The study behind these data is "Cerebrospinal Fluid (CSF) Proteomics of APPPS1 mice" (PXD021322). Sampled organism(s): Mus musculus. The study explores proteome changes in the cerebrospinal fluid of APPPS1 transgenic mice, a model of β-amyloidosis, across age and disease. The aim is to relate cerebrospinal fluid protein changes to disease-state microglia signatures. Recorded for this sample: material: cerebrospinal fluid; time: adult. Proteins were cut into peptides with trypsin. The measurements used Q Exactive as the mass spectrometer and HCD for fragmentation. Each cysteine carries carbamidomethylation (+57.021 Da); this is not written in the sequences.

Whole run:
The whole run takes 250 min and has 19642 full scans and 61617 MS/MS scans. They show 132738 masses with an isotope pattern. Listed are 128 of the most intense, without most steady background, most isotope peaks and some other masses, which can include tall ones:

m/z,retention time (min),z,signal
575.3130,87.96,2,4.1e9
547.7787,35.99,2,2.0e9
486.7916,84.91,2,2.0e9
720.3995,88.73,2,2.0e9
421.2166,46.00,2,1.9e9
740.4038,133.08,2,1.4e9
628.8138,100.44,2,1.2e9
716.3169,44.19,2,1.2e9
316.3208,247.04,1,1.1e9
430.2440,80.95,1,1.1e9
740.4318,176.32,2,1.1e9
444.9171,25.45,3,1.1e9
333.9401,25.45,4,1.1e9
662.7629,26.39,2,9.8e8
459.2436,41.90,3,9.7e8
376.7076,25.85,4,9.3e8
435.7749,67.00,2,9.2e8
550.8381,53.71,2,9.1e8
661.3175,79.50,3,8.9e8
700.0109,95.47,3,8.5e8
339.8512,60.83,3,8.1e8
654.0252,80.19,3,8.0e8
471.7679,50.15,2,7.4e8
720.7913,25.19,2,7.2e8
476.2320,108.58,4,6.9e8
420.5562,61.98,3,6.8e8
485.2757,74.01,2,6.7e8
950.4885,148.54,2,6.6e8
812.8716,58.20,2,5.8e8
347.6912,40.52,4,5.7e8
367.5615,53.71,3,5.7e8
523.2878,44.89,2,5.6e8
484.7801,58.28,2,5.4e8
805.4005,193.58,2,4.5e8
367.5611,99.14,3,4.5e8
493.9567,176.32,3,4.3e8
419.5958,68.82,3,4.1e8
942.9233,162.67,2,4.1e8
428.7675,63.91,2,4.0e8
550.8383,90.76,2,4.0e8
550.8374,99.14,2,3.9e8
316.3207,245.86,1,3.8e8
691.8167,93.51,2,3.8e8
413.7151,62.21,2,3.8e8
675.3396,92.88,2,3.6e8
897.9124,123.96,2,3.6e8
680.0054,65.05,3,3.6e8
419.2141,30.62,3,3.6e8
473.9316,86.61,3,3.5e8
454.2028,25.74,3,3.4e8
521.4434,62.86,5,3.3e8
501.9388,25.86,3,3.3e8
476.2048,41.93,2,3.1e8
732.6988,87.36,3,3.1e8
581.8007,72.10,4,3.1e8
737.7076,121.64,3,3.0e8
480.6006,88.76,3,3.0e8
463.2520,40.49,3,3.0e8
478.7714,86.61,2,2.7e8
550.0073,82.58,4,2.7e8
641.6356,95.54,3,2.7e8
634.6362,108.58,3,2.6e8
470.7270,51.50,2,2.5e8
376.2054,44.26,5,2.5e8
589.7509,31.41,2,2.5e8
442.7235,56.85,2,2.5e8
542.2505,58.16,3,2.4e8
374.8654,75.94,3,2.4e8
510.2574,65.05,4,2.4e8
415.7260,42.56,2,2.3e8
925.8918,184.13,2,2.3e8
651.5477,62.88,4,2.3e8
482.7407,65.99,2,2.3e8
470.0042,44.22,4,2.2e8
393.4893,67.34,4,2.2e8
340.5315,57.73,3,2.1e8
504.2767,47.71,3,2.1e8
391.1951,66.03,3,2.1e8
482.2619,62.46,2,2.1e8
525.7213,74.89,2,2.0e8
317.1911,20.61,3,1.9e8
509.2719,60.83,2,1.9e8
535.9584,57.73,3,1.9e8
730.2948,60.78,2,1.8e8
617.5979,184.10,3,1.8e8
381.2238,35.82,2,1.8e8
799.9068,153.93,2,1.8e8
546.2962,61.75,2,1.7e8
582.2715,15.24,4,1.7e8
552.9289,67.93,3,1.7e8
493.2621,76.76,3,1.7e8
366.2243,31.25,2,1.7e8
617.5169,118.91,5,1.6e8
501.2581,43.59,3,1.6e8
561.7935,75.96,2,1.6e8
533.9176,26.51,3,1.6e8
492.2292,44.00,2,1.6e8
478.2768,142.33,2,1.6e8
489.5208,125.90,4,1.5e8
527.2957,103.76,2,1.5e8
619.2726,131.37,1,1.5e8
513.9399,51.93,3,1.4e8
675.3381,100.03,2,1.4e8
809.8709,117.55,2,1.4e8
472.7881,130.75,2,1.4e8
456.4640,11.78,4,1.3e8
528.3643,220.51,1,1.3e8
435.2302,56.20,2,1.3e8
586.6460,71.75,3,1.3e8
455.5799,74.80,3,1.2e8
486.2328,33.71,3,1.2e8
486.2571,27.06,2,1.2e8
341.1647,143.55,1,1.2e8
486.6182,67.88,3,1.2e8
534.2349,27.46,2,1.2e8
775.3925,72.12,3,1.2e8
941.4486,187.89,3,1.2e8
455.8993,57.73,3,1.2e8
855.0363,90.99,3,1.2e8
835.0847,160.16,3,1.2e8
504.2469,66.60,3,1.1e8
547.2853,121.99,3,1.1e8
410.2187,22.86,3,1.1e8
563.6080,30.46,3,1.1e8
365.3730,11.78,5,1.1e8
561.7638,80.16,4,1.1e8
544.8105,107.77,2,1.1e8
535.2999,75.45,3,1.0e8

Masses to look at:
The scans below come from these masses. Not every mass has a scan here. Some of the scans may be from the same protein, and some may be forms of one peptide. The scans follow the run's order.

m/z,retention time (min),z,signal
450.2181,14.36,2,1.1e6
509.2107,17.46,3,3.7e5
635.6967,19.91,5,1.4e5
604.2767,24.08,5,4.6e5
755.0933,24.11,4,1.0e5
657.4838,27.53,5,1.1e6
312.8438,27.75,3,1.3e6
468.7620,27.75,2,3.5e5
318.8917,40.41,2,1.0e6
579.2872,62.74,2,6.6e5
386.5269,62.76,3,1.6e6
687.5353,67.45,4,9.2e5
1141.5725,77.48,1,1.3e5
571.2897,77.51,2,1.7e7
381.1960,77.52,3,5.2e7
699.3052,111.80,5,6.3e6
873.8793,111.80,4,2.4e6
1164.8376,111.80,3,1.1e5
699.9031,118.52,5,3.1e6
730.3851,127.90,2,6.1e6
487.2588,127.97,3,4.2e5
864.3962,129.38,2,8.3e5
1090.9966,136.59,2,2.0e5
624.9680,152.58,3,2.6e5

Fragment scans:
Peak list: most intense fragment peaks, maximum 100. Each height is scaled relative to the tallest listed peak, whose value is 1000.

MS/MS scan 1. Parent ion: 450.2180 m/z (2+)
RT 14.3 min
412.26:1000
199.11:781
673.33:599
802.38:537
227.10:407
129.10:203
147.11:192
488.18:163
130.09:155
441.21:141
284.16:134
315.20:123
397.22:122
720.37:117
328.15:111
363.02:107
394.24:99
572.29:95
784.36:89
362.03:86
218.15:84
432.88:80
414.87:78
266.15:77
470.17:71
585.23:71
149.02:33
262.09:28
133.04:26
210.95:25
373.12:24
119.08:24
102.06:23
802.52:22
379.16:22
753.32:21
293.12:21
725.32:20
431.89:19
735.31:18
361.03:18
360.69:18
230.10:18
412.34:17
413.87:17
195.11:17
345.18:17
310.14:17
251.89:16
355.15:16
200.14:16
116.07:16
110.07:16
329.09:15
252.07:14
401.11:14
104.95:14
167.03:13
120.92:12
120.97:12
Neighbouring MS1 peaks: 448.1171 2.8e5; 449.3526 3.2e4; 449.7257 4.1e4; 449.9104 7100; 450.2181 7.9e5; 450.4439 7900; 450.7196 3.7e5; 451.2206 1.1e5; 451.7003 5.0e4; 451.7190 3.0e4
Annotation:
y1	147.11
y2	218.15
y3	315.20
y4	412.26
y5	572.29
y6	673.33
y7	802.38
b2	227.10
b3	328.15
b4	488.18
b5	585.23
b7	753.32
y1-H2O	129.10
y1-NH3	130.09
y2-H2O	200.14
y4-H2O	394.24
y7-H2O	784.36
b3-H2O	310.14
b4-H2O	470.17
b7-H2O	735.31
a2	199.11
precursor-H2O++	441.21
internal PP	195.11
internal TC	262.09
internal PPA	266.15
internal CPP	355.15
Imm-E	102.06
Imm-C(cam)	133.04
Call: PETCPPAK (almost certain, 99%)

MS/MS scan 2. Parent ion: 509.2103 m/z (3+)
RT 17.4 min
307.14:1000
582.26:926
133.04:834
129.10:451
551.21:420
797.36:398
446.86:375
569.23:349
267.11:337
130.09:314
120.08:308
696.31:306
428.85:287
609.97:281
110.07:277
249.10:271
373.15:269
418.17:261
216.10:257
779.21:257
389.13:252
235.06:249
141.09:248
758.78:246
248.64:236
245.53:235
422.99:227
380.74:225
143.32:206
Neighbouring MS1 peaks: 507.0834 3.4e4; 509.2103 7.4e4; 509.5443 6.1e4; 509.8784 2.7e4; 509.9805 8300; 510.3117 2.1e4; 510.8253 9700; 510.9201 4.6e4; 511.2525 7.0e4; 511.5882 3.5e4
Annotation:
y2	307.14
y4	582.26
y5	696.31
y6	797.36
b2	267.11
b6	569.23
y1-H2O	129.10
y1-NH3	130.09
y3-NH3	418.17
b2-H2O	249.10
internal TN	216.10
Imm-H	110.07
Imm-F	120.08
Imm-C(cam)	133.04
Call: EHSAGSCTNFQCK (almost certain, 99%)

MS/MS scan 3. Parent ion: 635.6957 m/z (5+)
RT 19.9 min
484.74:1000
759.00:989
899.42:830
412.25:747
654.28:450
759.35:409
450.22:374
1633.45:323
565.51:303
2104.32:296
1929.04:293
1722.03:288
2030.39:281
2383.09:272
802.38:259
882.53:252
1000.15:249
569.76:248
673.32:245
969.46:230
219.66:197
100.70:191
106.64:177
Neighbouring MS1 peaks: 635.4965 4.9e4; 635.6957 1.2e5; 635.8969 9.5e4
Annotation:
y4	412.25
y7	802.38
y8	899.42
y8++	450.22
b8++	484.74
b19+++	759.00
Call: RGHICKTDPQGKPHCVCQDPETCPPAK selected as M+1 (about even, 55%)

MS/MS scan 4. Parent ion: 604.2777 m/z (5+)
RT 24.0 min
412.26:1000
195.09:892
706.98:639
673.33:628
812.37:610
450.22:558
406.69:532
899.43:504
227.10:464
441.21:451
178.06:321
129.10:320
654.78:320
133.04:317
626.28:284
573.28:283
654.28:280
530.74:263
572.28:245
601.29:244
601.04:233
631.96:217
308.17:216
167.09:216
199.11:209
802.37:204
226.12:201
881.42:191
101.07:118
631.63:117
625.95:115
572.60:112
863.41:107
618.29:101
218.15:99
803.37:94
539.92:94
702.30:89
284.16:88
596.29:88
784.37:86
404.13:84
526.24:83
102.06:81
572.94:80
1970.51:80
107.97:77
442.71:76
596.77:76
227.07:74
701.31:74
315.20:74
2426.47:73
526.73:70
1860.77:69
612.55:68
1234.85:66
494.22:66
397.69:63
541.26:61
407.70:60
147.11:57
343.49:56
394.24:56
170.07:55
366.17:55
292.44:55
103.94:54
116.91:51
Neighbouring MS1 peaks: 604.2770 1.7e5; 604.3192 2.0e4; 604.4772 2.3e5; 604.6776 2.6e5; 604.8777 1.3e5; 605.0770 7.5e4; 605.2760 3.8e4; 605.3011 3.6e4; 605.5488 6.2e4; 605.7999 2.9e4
Compared with scan 1, this peptide measures about 2117.93 Da heavier. Recurring here: scan 1's y1, y2, y3, y4, y5, y6 and y7.
Annotation:
y1	147.11
y2	218.15
y3	315.20
y4	412.26
y5	572.28
y6	673.33
y7	802.37
y8	899.43
y8++	450.22
y12++	701.31
b2	195.09
b3	308.17
b5	596.29
b7	812.37
b7++	406.69
b15+++	572.60
b16+++	625.95
b18+++	706.98
y1-H2O	129.10
y4-H2O	394.24
y7-H2O	784.37
y8-H2O	881.42
y8-H2O++	441.21
b7-H2O++	397.69
a2	167.09
internal PE-CO	199.11
internal PQ	226.12
internal PE	227.10
internal CQD	404.13
internal PHCV	494.22
Imm-Q	101.07
Imm-E	102.06
Imm-C(cam)	133.04
Call: GHICKTDPQGKPHCVCQDPETCPPAK (almost certain, 99%)

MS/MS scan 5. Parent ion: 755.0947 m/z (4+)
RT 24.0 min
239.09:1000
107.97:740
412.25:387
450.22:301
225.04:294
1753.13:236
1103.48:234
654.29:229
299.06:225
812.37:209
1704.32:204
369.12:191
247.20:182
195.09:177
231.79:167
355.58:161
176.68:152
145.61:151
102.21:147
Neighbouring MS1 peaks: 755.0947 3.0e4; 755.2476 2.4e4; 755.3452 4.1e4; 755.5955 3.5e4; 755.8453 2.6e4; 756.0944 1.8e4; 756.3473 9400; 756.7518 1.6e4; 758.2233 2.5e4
Same neutral mass as scan 4, in a different charge state and at about the same time. Shared peaks include scan 4's b2, b7, y4 and y8++.
Annotation:
y4	412.25
y8++	450.22
b2	195.09
b7	812.37
Call: GHICKTDPQGKPHCVCQDPETCPPAK (about even, 60%)

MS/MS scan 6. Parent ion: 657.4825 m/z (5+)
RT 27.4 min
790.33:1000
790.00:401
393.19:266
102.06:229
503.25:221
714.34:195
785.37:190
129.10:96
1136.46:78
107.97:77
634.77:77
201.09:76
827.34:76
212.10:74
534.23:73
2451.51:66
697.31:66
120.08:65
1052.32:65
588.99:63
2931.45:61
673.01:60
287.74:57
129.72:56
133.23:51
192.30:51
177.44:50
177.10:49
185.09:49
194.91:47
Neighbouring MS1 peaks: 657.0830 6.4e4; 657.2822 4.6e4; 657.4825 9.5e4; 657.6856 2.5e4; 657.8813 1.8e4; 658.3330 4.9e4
Annotation:
y21+++	790.00
b5	503.25
b7	714.34
b8	785.37
b8++	393.19
y1-H2O	129.10
b7-NH3	697.31
Imm-E	102.06
Imm-F	120.08
y21+++ iso1	790.33
Call: KAESSPNAEPSDEGNSREHSAGSCTNFQCK selected as M+2 (less likely, 35%) / KAESSPNAEPSDEGNSREHSAGSCTN[Deamidated]FQCK selected as M+1 (less likely, 10%) / KAESSPNAEPSDEGN[Deamidated]SREHSAGSCTNFQCK selected as M+1 (less likely, 10%)

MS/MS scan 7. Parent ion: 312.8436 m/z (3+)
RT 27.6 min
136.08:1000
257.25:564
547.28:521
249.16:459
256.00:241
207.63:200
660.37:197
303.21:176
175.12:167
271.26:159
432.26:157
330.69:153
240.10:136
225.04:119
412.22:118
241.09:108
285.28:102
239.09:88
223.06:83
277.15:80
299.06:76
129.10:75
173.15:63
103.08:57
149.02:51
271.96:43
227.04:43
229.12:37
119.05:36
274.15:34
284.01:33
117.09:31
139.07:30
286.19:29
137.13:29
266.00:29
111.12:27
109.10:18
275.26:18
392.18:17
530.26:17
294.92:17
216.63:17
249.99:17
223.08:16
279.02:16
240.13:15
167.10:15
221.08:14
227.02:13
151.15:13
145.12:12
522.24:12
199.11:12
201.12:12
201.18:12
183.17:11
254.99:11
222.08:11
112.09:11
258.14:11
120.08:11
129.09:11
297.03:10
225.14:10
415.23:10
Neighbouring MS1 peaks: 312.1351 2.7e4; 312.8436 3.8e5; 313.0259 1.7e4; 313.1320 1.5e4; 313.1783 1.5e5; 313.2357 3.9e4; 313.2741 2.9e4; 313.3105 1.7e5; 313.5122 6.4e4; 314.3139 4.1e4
Annotation:
y1	175.12
y2	303.21
y3	432.26
y3++	216.63
y4	547.28
y4++	274.15
y5	660.37
y5++	330.69
y6++	412.22
b2	277.15
y2-NH3	286.19
y3-NH3	415.23
y3-H2O++	207.63
y4-NH3	530.26
a2	249.16
internal LD-CO	201.12
internal LD	229.12
internal EK-H2O	240.13
internal EK	258.14
Imm-R-NH3	112.09
Imm-Y	136.08
Call: IYLDEKR (almost certain, 99%)

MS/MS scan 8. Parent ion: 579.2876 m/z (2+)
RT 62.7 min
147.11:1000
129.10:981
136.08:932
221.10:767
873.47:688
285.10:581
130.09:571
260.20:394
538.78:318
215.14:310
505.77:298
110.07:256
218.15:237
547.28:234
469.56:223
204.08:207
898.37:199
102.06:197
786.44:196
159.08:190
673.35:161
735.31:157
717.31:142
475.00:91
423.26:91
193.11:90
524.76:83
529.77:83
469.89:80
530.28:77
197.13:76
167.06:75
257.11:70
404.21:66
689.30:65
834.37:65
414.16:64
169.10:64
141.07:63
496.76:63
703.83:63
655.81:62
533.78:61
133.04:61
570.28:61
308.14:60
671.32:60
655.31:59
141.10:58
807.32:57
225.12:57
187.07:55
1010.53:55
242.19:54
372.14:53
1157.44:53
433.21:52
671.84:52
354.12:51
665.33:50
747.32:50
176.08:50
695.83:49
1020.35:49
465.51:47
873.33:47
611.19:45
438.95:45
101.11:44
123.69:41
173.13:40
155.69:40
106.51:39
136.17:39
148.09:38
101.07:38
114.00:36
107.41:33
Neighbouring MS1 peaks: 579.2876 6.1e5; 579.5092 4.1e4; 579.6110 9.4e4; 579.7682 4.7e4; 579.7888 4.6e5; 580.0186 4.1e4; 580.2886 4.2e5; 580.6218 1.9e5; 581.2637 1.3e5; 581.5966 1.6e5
Annotation:
y1	147.11
y2	260.20
y3	423.26
y5	673.35
y6	786.44
y7	873.47
y8	1010.53
y8++	505.77
b2	285.10
b3	372.14
b6	735.31
b7	898.37
y1-H2O	129.10
y1-NH3	130.09
y2-H2O	242.19
y8-H2O++	496.76
b2-CH4SO	221.10
b3-CH4SO	308.14
b3-H2O	354.12
b6-CH4SO	671.32
b6-H2O	717.31
b7-CH4SO	834.37
a2	257.11
precursor-CH4SO++	547.28
precursor-H2O++	570.28
internal SYY	414.16
Imm-K	101.11
Imm-H	110.07
Imm-Y	136.08
Call: M[Oxidation]HSLSYYLK (almost certain, 99%)

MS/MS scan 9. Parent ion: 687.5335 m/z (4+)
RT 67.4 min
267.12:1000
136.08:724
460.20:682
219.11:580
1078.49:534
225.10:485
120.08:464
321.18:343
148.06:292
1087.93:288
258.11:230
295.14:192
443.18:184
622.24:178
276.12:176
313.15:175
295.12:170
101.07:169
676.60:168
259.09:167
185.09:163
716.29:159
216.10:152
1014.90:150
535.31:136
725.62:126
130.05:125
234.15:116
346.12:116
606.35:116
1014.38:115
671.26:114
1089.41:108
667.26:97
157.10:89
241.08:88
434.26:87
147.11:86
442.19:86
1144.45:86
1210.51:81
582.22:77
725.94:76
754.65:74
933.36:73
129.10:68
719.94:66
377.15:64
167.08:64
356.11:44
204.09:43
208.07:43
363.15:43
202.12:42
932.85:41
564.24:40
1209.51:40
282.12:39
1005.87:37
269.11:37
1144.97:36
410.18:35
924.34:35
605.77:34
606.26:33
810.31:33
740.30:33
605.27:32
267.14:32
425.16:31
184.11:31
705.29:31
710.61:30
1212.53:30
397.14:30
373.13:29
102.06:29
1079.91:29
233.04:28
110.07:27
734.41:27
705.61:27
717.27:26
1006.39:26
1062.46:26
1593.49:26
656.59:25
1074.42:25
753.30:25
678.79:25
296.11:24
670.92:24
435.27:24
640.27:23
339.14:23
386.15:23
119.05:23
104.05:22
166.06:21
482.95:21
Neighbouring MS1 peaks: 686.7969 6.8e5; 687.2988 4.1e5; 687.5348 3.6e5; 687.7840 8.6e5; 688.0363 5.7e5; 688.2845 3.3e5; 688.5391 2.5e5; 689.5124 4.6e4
Annotation:
y1	148.06
y2	276.12
y3	363.15
y4	460.20
b2	225.10
b3	282.12
b4	339.14
b5	410.18
b7	582.22
b9	753.30
b9++	377.15
b10	810.31
b21++	932.85
b21+++	622.24
b22++	1014.38
b22+++	676.60
b23++	1087.93
b23+++	725.62
b24++	1144.45
y1-H2O	130.05
y2-H2O	258.11
y2-NH3	259.09
y3-NH3	346.12
y4-H2O	442.19
y4-NH3	443.18
b10-NH3++	397.14
b11-H2O++	425.16
b16-H2O++	716.29
b21-NH3++	924.34
b22-NH3++	1005.87
internal PS-CO	157.10
internal PS-H2O	167.08
internal PS	185.09
internal SQ	216.10
internal PSQ-H2O	295.14
internal PSQ	313.15
Imm-Q	101.07
Imm-E	102.06
Imm-H	110.07
Imm-F	120.08
Imm-Y	136.08
Call: SHGGAGDNGGGDDSKHGAGDDYFIPSQE (almost certain, 99%)

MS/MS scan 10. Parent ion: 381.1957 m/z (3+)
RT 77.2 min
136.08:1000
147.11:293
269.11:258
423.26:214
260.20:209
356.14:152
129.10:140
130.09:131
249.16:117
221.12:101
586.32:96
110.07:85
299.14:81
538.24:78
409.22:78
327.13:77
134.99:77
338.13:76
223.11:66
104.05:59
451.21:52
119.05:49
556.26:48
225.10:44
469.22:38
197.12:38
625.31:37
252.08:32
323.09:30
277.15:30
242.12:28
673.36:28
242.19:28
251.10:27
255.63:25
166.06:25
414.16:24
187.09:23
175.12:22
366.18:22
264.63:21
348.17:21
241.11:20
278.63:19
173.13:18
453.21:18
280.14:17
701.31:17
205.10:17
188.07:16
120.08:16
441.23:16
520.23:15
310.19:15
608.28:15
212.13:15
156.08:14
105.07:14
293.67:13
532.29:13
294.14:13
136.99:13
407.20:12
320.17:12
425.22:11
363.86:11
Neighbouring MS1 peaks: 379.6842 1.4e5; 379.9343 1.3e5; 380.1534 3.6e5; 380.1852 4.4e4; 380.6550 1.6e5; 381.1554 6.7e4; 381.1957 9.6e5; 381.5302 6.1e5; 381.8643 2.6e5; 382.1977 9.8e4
Against scan 8, the neutral mass is about 16.00 Da lighter. Shared peaks include that scan's y1, y2, y3 and y5. Moved by the same mass: that scan's b2 to 269.11, b3 to 356.14.
Annotation:
y1	147.11
y2	260.20
y3	423.26
y3++	212.13
y4	586.32
y4++	293.67
y5	673.36
b2	269.11
b3	356.14
b4	469.22
b5	556.26
b5++	278.63
y1-H2O	129.10
y1-NH3	130.09
y2-H2O	242.19
b3-H2O	338.13
b4-H2O	451.21
b5-H2O	538.24
b6-H2O	701.31
a2	241.11
a4	441.23
internal SY-CO	223.11
internal HS	225.10
internal YL-CO	249.16
internal SY	251.10
internal YL	277.15
internal YY-CO	299.14
internal YY	327.13
internal SYY	414.16
internal HSLS	425.22
Imm-M	104.05
Imm-H	110.07
Imm-Y	136.08
Call: MHSLSYYLK (almost certain, 99%)

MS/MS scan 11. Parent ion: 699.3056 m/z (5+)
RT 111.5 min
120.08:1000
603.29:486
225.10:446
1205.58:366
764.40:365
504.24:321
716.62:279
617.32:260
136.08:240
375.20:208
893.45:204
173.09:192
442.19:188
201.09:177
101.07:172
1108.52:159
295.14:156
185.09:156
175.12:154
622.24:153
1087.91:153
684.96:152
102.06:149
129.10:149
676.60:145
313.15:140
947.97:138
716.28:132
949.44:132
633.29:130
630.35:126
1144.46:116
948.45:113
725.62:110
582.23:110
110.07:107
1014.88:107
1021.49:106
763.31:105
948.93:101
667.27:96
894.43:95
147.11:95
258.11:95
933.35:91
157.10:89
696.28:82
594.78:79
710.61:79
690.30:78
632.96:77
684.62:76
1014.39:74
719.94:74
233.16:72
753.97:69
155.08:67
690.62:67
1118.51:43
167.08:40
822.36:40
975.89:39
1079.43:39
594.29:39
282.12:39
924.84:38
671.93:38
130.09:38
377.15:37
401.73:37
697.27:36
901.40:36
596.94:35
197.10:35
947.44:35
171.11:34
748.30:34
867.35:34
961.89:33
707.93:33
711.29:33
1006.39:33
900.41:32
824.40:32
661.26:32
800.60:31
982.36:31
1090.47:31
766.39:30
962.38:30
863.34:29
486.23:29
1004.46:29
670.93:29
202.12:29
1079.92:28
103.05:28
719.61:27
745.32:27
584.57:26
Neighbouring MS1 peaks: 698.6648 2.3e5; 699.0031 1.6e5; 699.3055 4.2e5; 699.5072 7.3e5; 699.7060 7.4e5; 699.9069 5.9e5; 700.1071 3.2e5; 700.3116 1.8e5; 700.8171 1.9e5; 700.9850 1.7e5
Against scan 9, this peptide measures about 745.39 Da heavier. The peaks in common include that scan's b7, b9++, b21+++, b22++, b22+++, b23++, b23+++ and b24++. Shifted by that mass: scan 9's y1 to 893.45 (y7 here), y2 to 1021.49 (y8 here), y3 to 1108.52 (y9 here), y4 to 1205.58 (y10 here).
Annotation:
y1	175.12
y3	375.20
y4	504.24
y5	617.32
y6	764.40
y7	893.45
y8	1021.49
y9	1108.52
y10	1205.58
y10++	603.29
b2	225.10
b3	282.12
b7	582.23
b9++	377.15
b12	982.36
b21+++	622.24
b22++	1014.39
b22+++	676.60
b23++	1087.91
b23+++	725.62
b24++	1144.46
b24+++	763.31
b27+++	867.35
y4-H2O	486.23
y8-NH3	1004.46
y10-H2O++	594.29
y10-NH3++	594.78
y16-H2O++	949.44
b16-H2O++	716.28
a2	197.10
internal PS-CO	157.10
internal PS-H2O	167.08
internal EA-CO	173.09
internal PS	185.09
internal EA	201.09
internal QE	258.11
internal PSQ-H2O	295.14
internal PSQ	313.15
internal PSQE	442.19
Imm-Q	101.07
Imm-E	102.06
Imm-H	110.07
Imm-F	120.08
Imm-Y	136.08
b22++ iso1	1014.88
Call: SHGGAGDNGGGDDSKHGAGDDYFIPSQEFLEAER (almost certain, 99%)

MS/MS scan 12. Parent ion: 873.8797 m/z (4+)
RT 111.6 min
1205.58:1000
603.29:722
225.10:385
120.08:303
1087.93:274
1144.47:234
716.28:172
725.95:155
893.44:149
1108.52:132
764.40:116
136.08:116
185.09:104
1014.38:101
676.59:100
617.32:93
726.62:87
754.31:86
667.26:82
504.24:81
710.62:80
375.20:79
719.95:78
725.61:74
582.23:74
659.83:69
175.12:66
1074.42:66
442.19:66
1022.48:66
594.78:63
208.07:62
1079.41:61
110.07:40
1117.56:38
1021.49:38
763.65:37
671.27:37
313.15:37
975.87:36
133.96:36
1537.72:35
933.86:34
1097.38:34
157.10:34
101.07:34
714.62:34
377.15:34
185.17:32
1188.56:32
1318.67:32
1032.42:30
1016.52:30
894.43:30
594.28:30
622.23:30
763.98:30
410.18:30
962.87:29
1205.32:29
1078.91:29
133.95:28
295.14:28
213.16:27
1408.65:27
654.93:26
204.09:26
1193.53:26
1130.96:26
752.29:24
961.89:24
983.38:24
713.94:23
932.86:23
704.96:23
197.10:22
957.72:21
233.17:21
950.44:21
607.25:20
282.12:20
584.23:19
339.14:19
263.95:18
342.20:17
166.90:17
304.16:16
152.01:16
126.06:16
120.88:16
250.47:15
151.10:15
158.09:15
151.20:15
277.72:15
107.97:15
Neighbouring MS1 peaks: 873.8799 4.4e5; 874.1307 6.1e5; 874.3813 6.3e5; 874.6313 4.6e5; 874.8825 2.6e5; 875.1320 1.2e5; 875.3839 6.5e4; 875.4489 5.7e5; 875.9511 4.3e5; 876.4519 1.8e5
The same neutral mass as scan 11, at another charge and at about the same time. Shared peaks include that scan's y4, y5, y6, y7, y8, y9, y10 and y10++.
Annotation:
y1	175.12
y2	304.16
y3	375.20
y4	504.24
y5	617.32
y6	764.40
y7	893.44
y8	1021.49
y9	1108.52
y10	1205.58
y10++	603.29
y11	1318.67
y11++	659.83
b2	225.10
b3	282.12
b4	339.14
b5	410.18
b7	582.23
b9++	377.15
b13	1097.38
b21++	932.86
b21+++	622.23
b22++	1014.38
b22+++	676.59
b23++	1087.93
b23+++	725.61
b24++	1144.47
y1-NH3	158.09
y10-NH3	1188.56
y10-H2O++	594.28
y10-NH3++	594.78
b16-H2O++	716.28
b23-H2O++	1078.91
b23-NH3++	1079.41
a2	197.10
internal PS-CO	157.10
internal PS	185.09
internal PSQ-H2O	295.14
internal PSQ	313.15
internal PSQE	442.19
Imm-Q	101.07
Imm-H	110.07
Imm-F	120.08
Imm-Y	136.08
b23+++ iso1	725.95
Call: SHGGAGDNGGGDDSKHGAGDDYFIPSQEFLEAER (almost certain, 99%)

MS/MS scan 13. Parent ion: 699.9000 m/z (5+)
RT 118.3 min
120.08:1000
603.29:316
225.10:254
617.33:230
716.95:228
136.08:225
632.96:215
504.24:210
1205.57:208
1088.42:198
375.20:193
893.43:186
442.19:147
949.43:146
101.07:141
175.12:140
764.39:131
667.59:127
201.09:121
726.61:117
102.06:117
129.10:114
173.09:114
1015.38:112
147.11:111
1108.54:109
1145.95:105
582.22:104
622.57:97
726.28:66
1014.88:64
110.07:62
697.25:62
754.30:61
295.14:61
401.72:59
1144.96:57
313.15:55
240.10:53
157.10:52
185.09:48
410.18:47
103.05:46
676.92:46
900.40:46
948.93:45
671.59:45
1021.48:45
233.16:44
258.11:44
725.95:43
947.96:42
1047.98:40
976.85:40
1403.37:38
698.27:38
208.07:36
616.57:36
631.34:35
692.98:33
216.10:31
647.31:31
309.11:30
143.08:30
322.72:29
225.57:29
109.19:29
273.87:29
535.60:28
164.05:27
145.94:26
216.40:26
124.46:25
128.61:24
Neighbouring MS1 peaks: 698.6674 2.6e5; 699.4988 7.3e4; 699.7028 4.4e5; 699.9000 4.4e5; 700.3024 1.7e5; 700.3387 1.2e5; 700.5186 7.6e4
Annotation:
y1	175.12
y3	375.20
y4	504.24
y5	617.33
y6	764.39
y7	893.43
y9	1108.54
y10	1205.57
y10++	603.29
b2	225.10
b5	410.18
b7	582.22
b8	697.25
b17++	754.30
b21+++	622.57
b22++	1014.88
b22+++	676.92
b23++	1088.42
b23+++	725.95
b24++	1144.96
y16-H2O++	949.43
internal PS-CO	157.10
internal EA-CO	173.09
internal PS	185.09
internal EA	201.09
internal SQ	216.10
internal QE-H2O	240.10
internal QE	258.11
internal PSQ-H2O	295.14
internal PSQ	313.15
internal PSQE	442.19
Imm-Q	101.07
Imm-E	102.06
Imm-H	110.07
Imm-F	120.08
Imm-Y	136.08
b23+++ iso1	726.28
b23+++ iso2	726.61
b22++ iso1	1015.38
Call: SHGGAGDN[Deamidated]GGGDDSKHGAGDDYFIPSQEFLEAER selected as M+2 (highly likely, 90%)

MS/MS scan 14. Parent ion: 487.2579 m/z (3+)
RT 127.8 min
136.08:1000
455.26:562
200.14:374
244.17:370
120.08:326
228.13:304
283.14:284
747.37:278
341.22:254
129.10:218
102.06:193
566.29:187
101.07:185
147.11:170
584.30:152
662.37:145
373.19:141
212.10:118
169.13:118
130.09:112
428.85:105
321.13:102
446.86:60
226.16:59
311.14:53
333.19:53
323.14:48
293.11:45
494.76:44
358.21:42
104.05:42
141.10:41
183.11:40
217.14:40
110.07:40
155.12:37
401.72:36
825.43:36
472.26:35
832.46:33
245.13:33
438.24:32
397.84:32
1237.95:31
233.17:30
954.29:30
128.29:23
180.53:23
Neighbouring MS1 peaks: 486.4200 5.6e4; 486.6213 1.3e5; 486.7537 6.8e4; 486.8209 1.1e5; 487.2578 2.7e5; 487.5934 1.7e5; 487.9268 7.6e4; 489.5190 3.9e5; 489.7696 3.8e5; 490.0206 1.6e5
Annotation:
y1	147.11
y2	244.17
y3	358.21
y4	455.26
y5	584.30
y6	747.37
y8++	494.76
b2	228.13
b3	341.22
b4	472.26
y1-H2O	129.10
y1-NH3	130.09
y2-H2O	226.16
y5-H2O	566.29
a2	200.14
internal PN	212.10
internal LM-CO	217.14
internal LM	245.13
internal YE	293.11
internal LMQ	373.19
Imm-Q	101.07
Imm-E	102.06
Imm-M	104.05
Imm-Y	136.08
Call: NILMQLYEPNPK (almost certain, 99%)

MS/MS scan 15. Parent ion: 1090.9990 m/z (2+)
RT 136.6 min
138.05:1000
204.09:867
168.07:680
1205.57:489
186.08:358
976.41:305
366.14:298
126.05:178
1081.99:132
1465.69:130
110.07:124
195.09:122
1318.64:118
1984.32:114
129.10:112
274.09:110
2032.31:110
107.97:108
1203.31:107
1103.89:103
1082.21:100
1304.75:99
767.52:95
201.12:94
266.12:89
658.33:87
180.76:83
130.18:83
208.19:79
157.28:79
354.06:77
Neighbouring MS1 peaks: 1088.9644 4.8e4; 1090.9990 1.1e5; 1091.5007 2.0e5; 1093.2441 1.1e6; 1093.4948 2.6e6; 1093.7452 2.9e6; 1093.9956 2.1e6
Annotation:
y10	1205.57
y11	1318.64
y12	1465.69
b2	195.09
b3	266.12
b9	976.41
precursor-H2O++	1081.99
Imm-H	110.07
Call: HGAGDDYFIPSQEFLEAER (about even, 60%)

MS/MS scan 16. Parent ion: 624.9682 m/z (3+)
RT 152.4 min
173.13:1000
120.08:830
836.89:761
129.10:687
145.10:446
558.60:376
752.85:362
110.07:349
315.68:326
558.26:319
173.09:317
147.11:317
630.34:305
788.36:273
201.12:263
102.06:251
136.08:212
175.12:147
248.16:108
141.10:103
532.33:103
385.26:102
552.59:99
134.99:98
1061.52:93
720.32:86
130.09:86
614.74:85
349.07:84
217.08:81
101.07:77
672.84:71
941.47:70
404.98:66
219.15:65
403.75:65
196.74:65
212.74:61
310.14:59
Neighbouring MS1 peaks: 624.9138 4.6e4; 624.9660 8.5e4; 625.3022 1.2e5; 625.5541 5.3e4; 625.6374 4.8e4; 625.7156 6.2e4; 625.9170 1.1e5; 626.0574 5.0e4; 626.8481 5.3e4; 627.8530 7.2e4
Annotation:
y1	175.12
y3	385.26
y4	532.33
y11++	672.84
y12++	752.85
y13++	788.36
y14++	836.89
y14+++	558.26
b2	201.12
a2	173.13
Imm-Q	101.07
Imm-E	102.06
Imm-F	120.08
y14+++ iso1	558.60
Call: SIPACTDFEVAQFPLR with a sodium ion in place of a proton (+21.982 Da) (unlocalised) (about even, 40%)

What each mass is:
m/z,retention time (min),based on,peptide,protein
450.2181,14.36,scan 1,PETCPPAK,Sparcl1
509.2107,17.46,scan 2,EHSAGSCTNFQCK,Sparcl1
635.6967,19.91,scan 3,RGHICKTDPQGKPHCVCQDPETCPPAK selected as M+1 (uncertain),"Sparcl1, if the peptide is right"
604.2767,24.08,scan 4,GHICKTDPQGKPHCVCQDPETCPPAK,Sparcl1
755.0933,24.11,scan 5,GHICKTDPQGKPHCVCQDPETCPPAK (uncertain),"Sparcl1, if the peptide is right"
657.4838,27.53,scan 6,KAESSPNAEPSDEGNSREHSAGSCTNFQCK selected as M+2 (only a guess),"Sparcl1, if the peptide is right"
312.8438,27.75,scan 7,IYLDEKR,Sparcl1
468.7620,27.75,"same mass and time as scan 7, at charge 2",IYLDEKR,Sparcl1
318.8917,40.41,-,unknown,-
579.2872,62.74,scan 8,M[Oxidation]HSLSYYLK,Sparcl1
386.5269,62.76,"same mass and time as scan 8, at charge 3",M[Oxidation]HSLSYYLK,Sparcl1
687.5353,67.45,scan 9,SHGGAGDNGGGDDSKHGAGDDYFIPSQE,Sparcl1
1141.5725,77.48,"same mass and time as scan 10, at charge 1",MHSLSYYLK,Sparcl1
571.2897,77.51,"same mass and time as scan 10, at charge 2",MHSLSYYLK,Sparcl1
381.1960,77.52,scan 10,MHSLSYYLK,Sparcl1
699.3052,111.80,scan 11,SHGGAGDNGGGDDSKHGAGDDYFIPSQEFLEAER,Sparcl1
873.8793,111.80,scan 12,SHGGAGDNGGGDDSKHGAGDDYFIPSQEFLEAER,Sparcl1
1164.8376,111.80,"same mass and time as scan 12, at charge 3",SHGGAGDNGGGDDSKHGAGDDYFIPSQEFLEAER,Sparcl1
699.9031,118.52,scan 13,SHGGAGDN[Deamidated]GGGDDSKHGAGDDYFIPSQEFLEAER selected as M+2,Sparcl1
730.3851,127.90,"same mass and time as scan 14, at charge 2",NILMQLYEPNPK,Sparcl1
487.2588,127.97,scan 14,NILMQLYEPNPK,Sparcl1
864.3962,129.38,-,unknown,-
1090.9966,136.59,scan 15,HGAGDDYFIPSQEFLEAER (uncertain),"Sparcl1, if the peptide is right"
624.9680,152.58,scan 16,SIPACTDFEVAQFPLR + a sodium ion in place of a proton (+21.982 Da) (site open) (only a guess),"Sparcl1, if the peptide is right"

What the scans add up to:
- Scans 1, 2, 4, 7, 8, 9, 10, 11, 12, 13 and 14: 8 peptides of SPARC-like protein 1 (Sparcl1, P70663). These scans cover residues 328-370, 413-425, 427-452, 519-530 and 546-552 of its 650 residues. Scans 3, 5, 6, 15 and 16 may belong here too.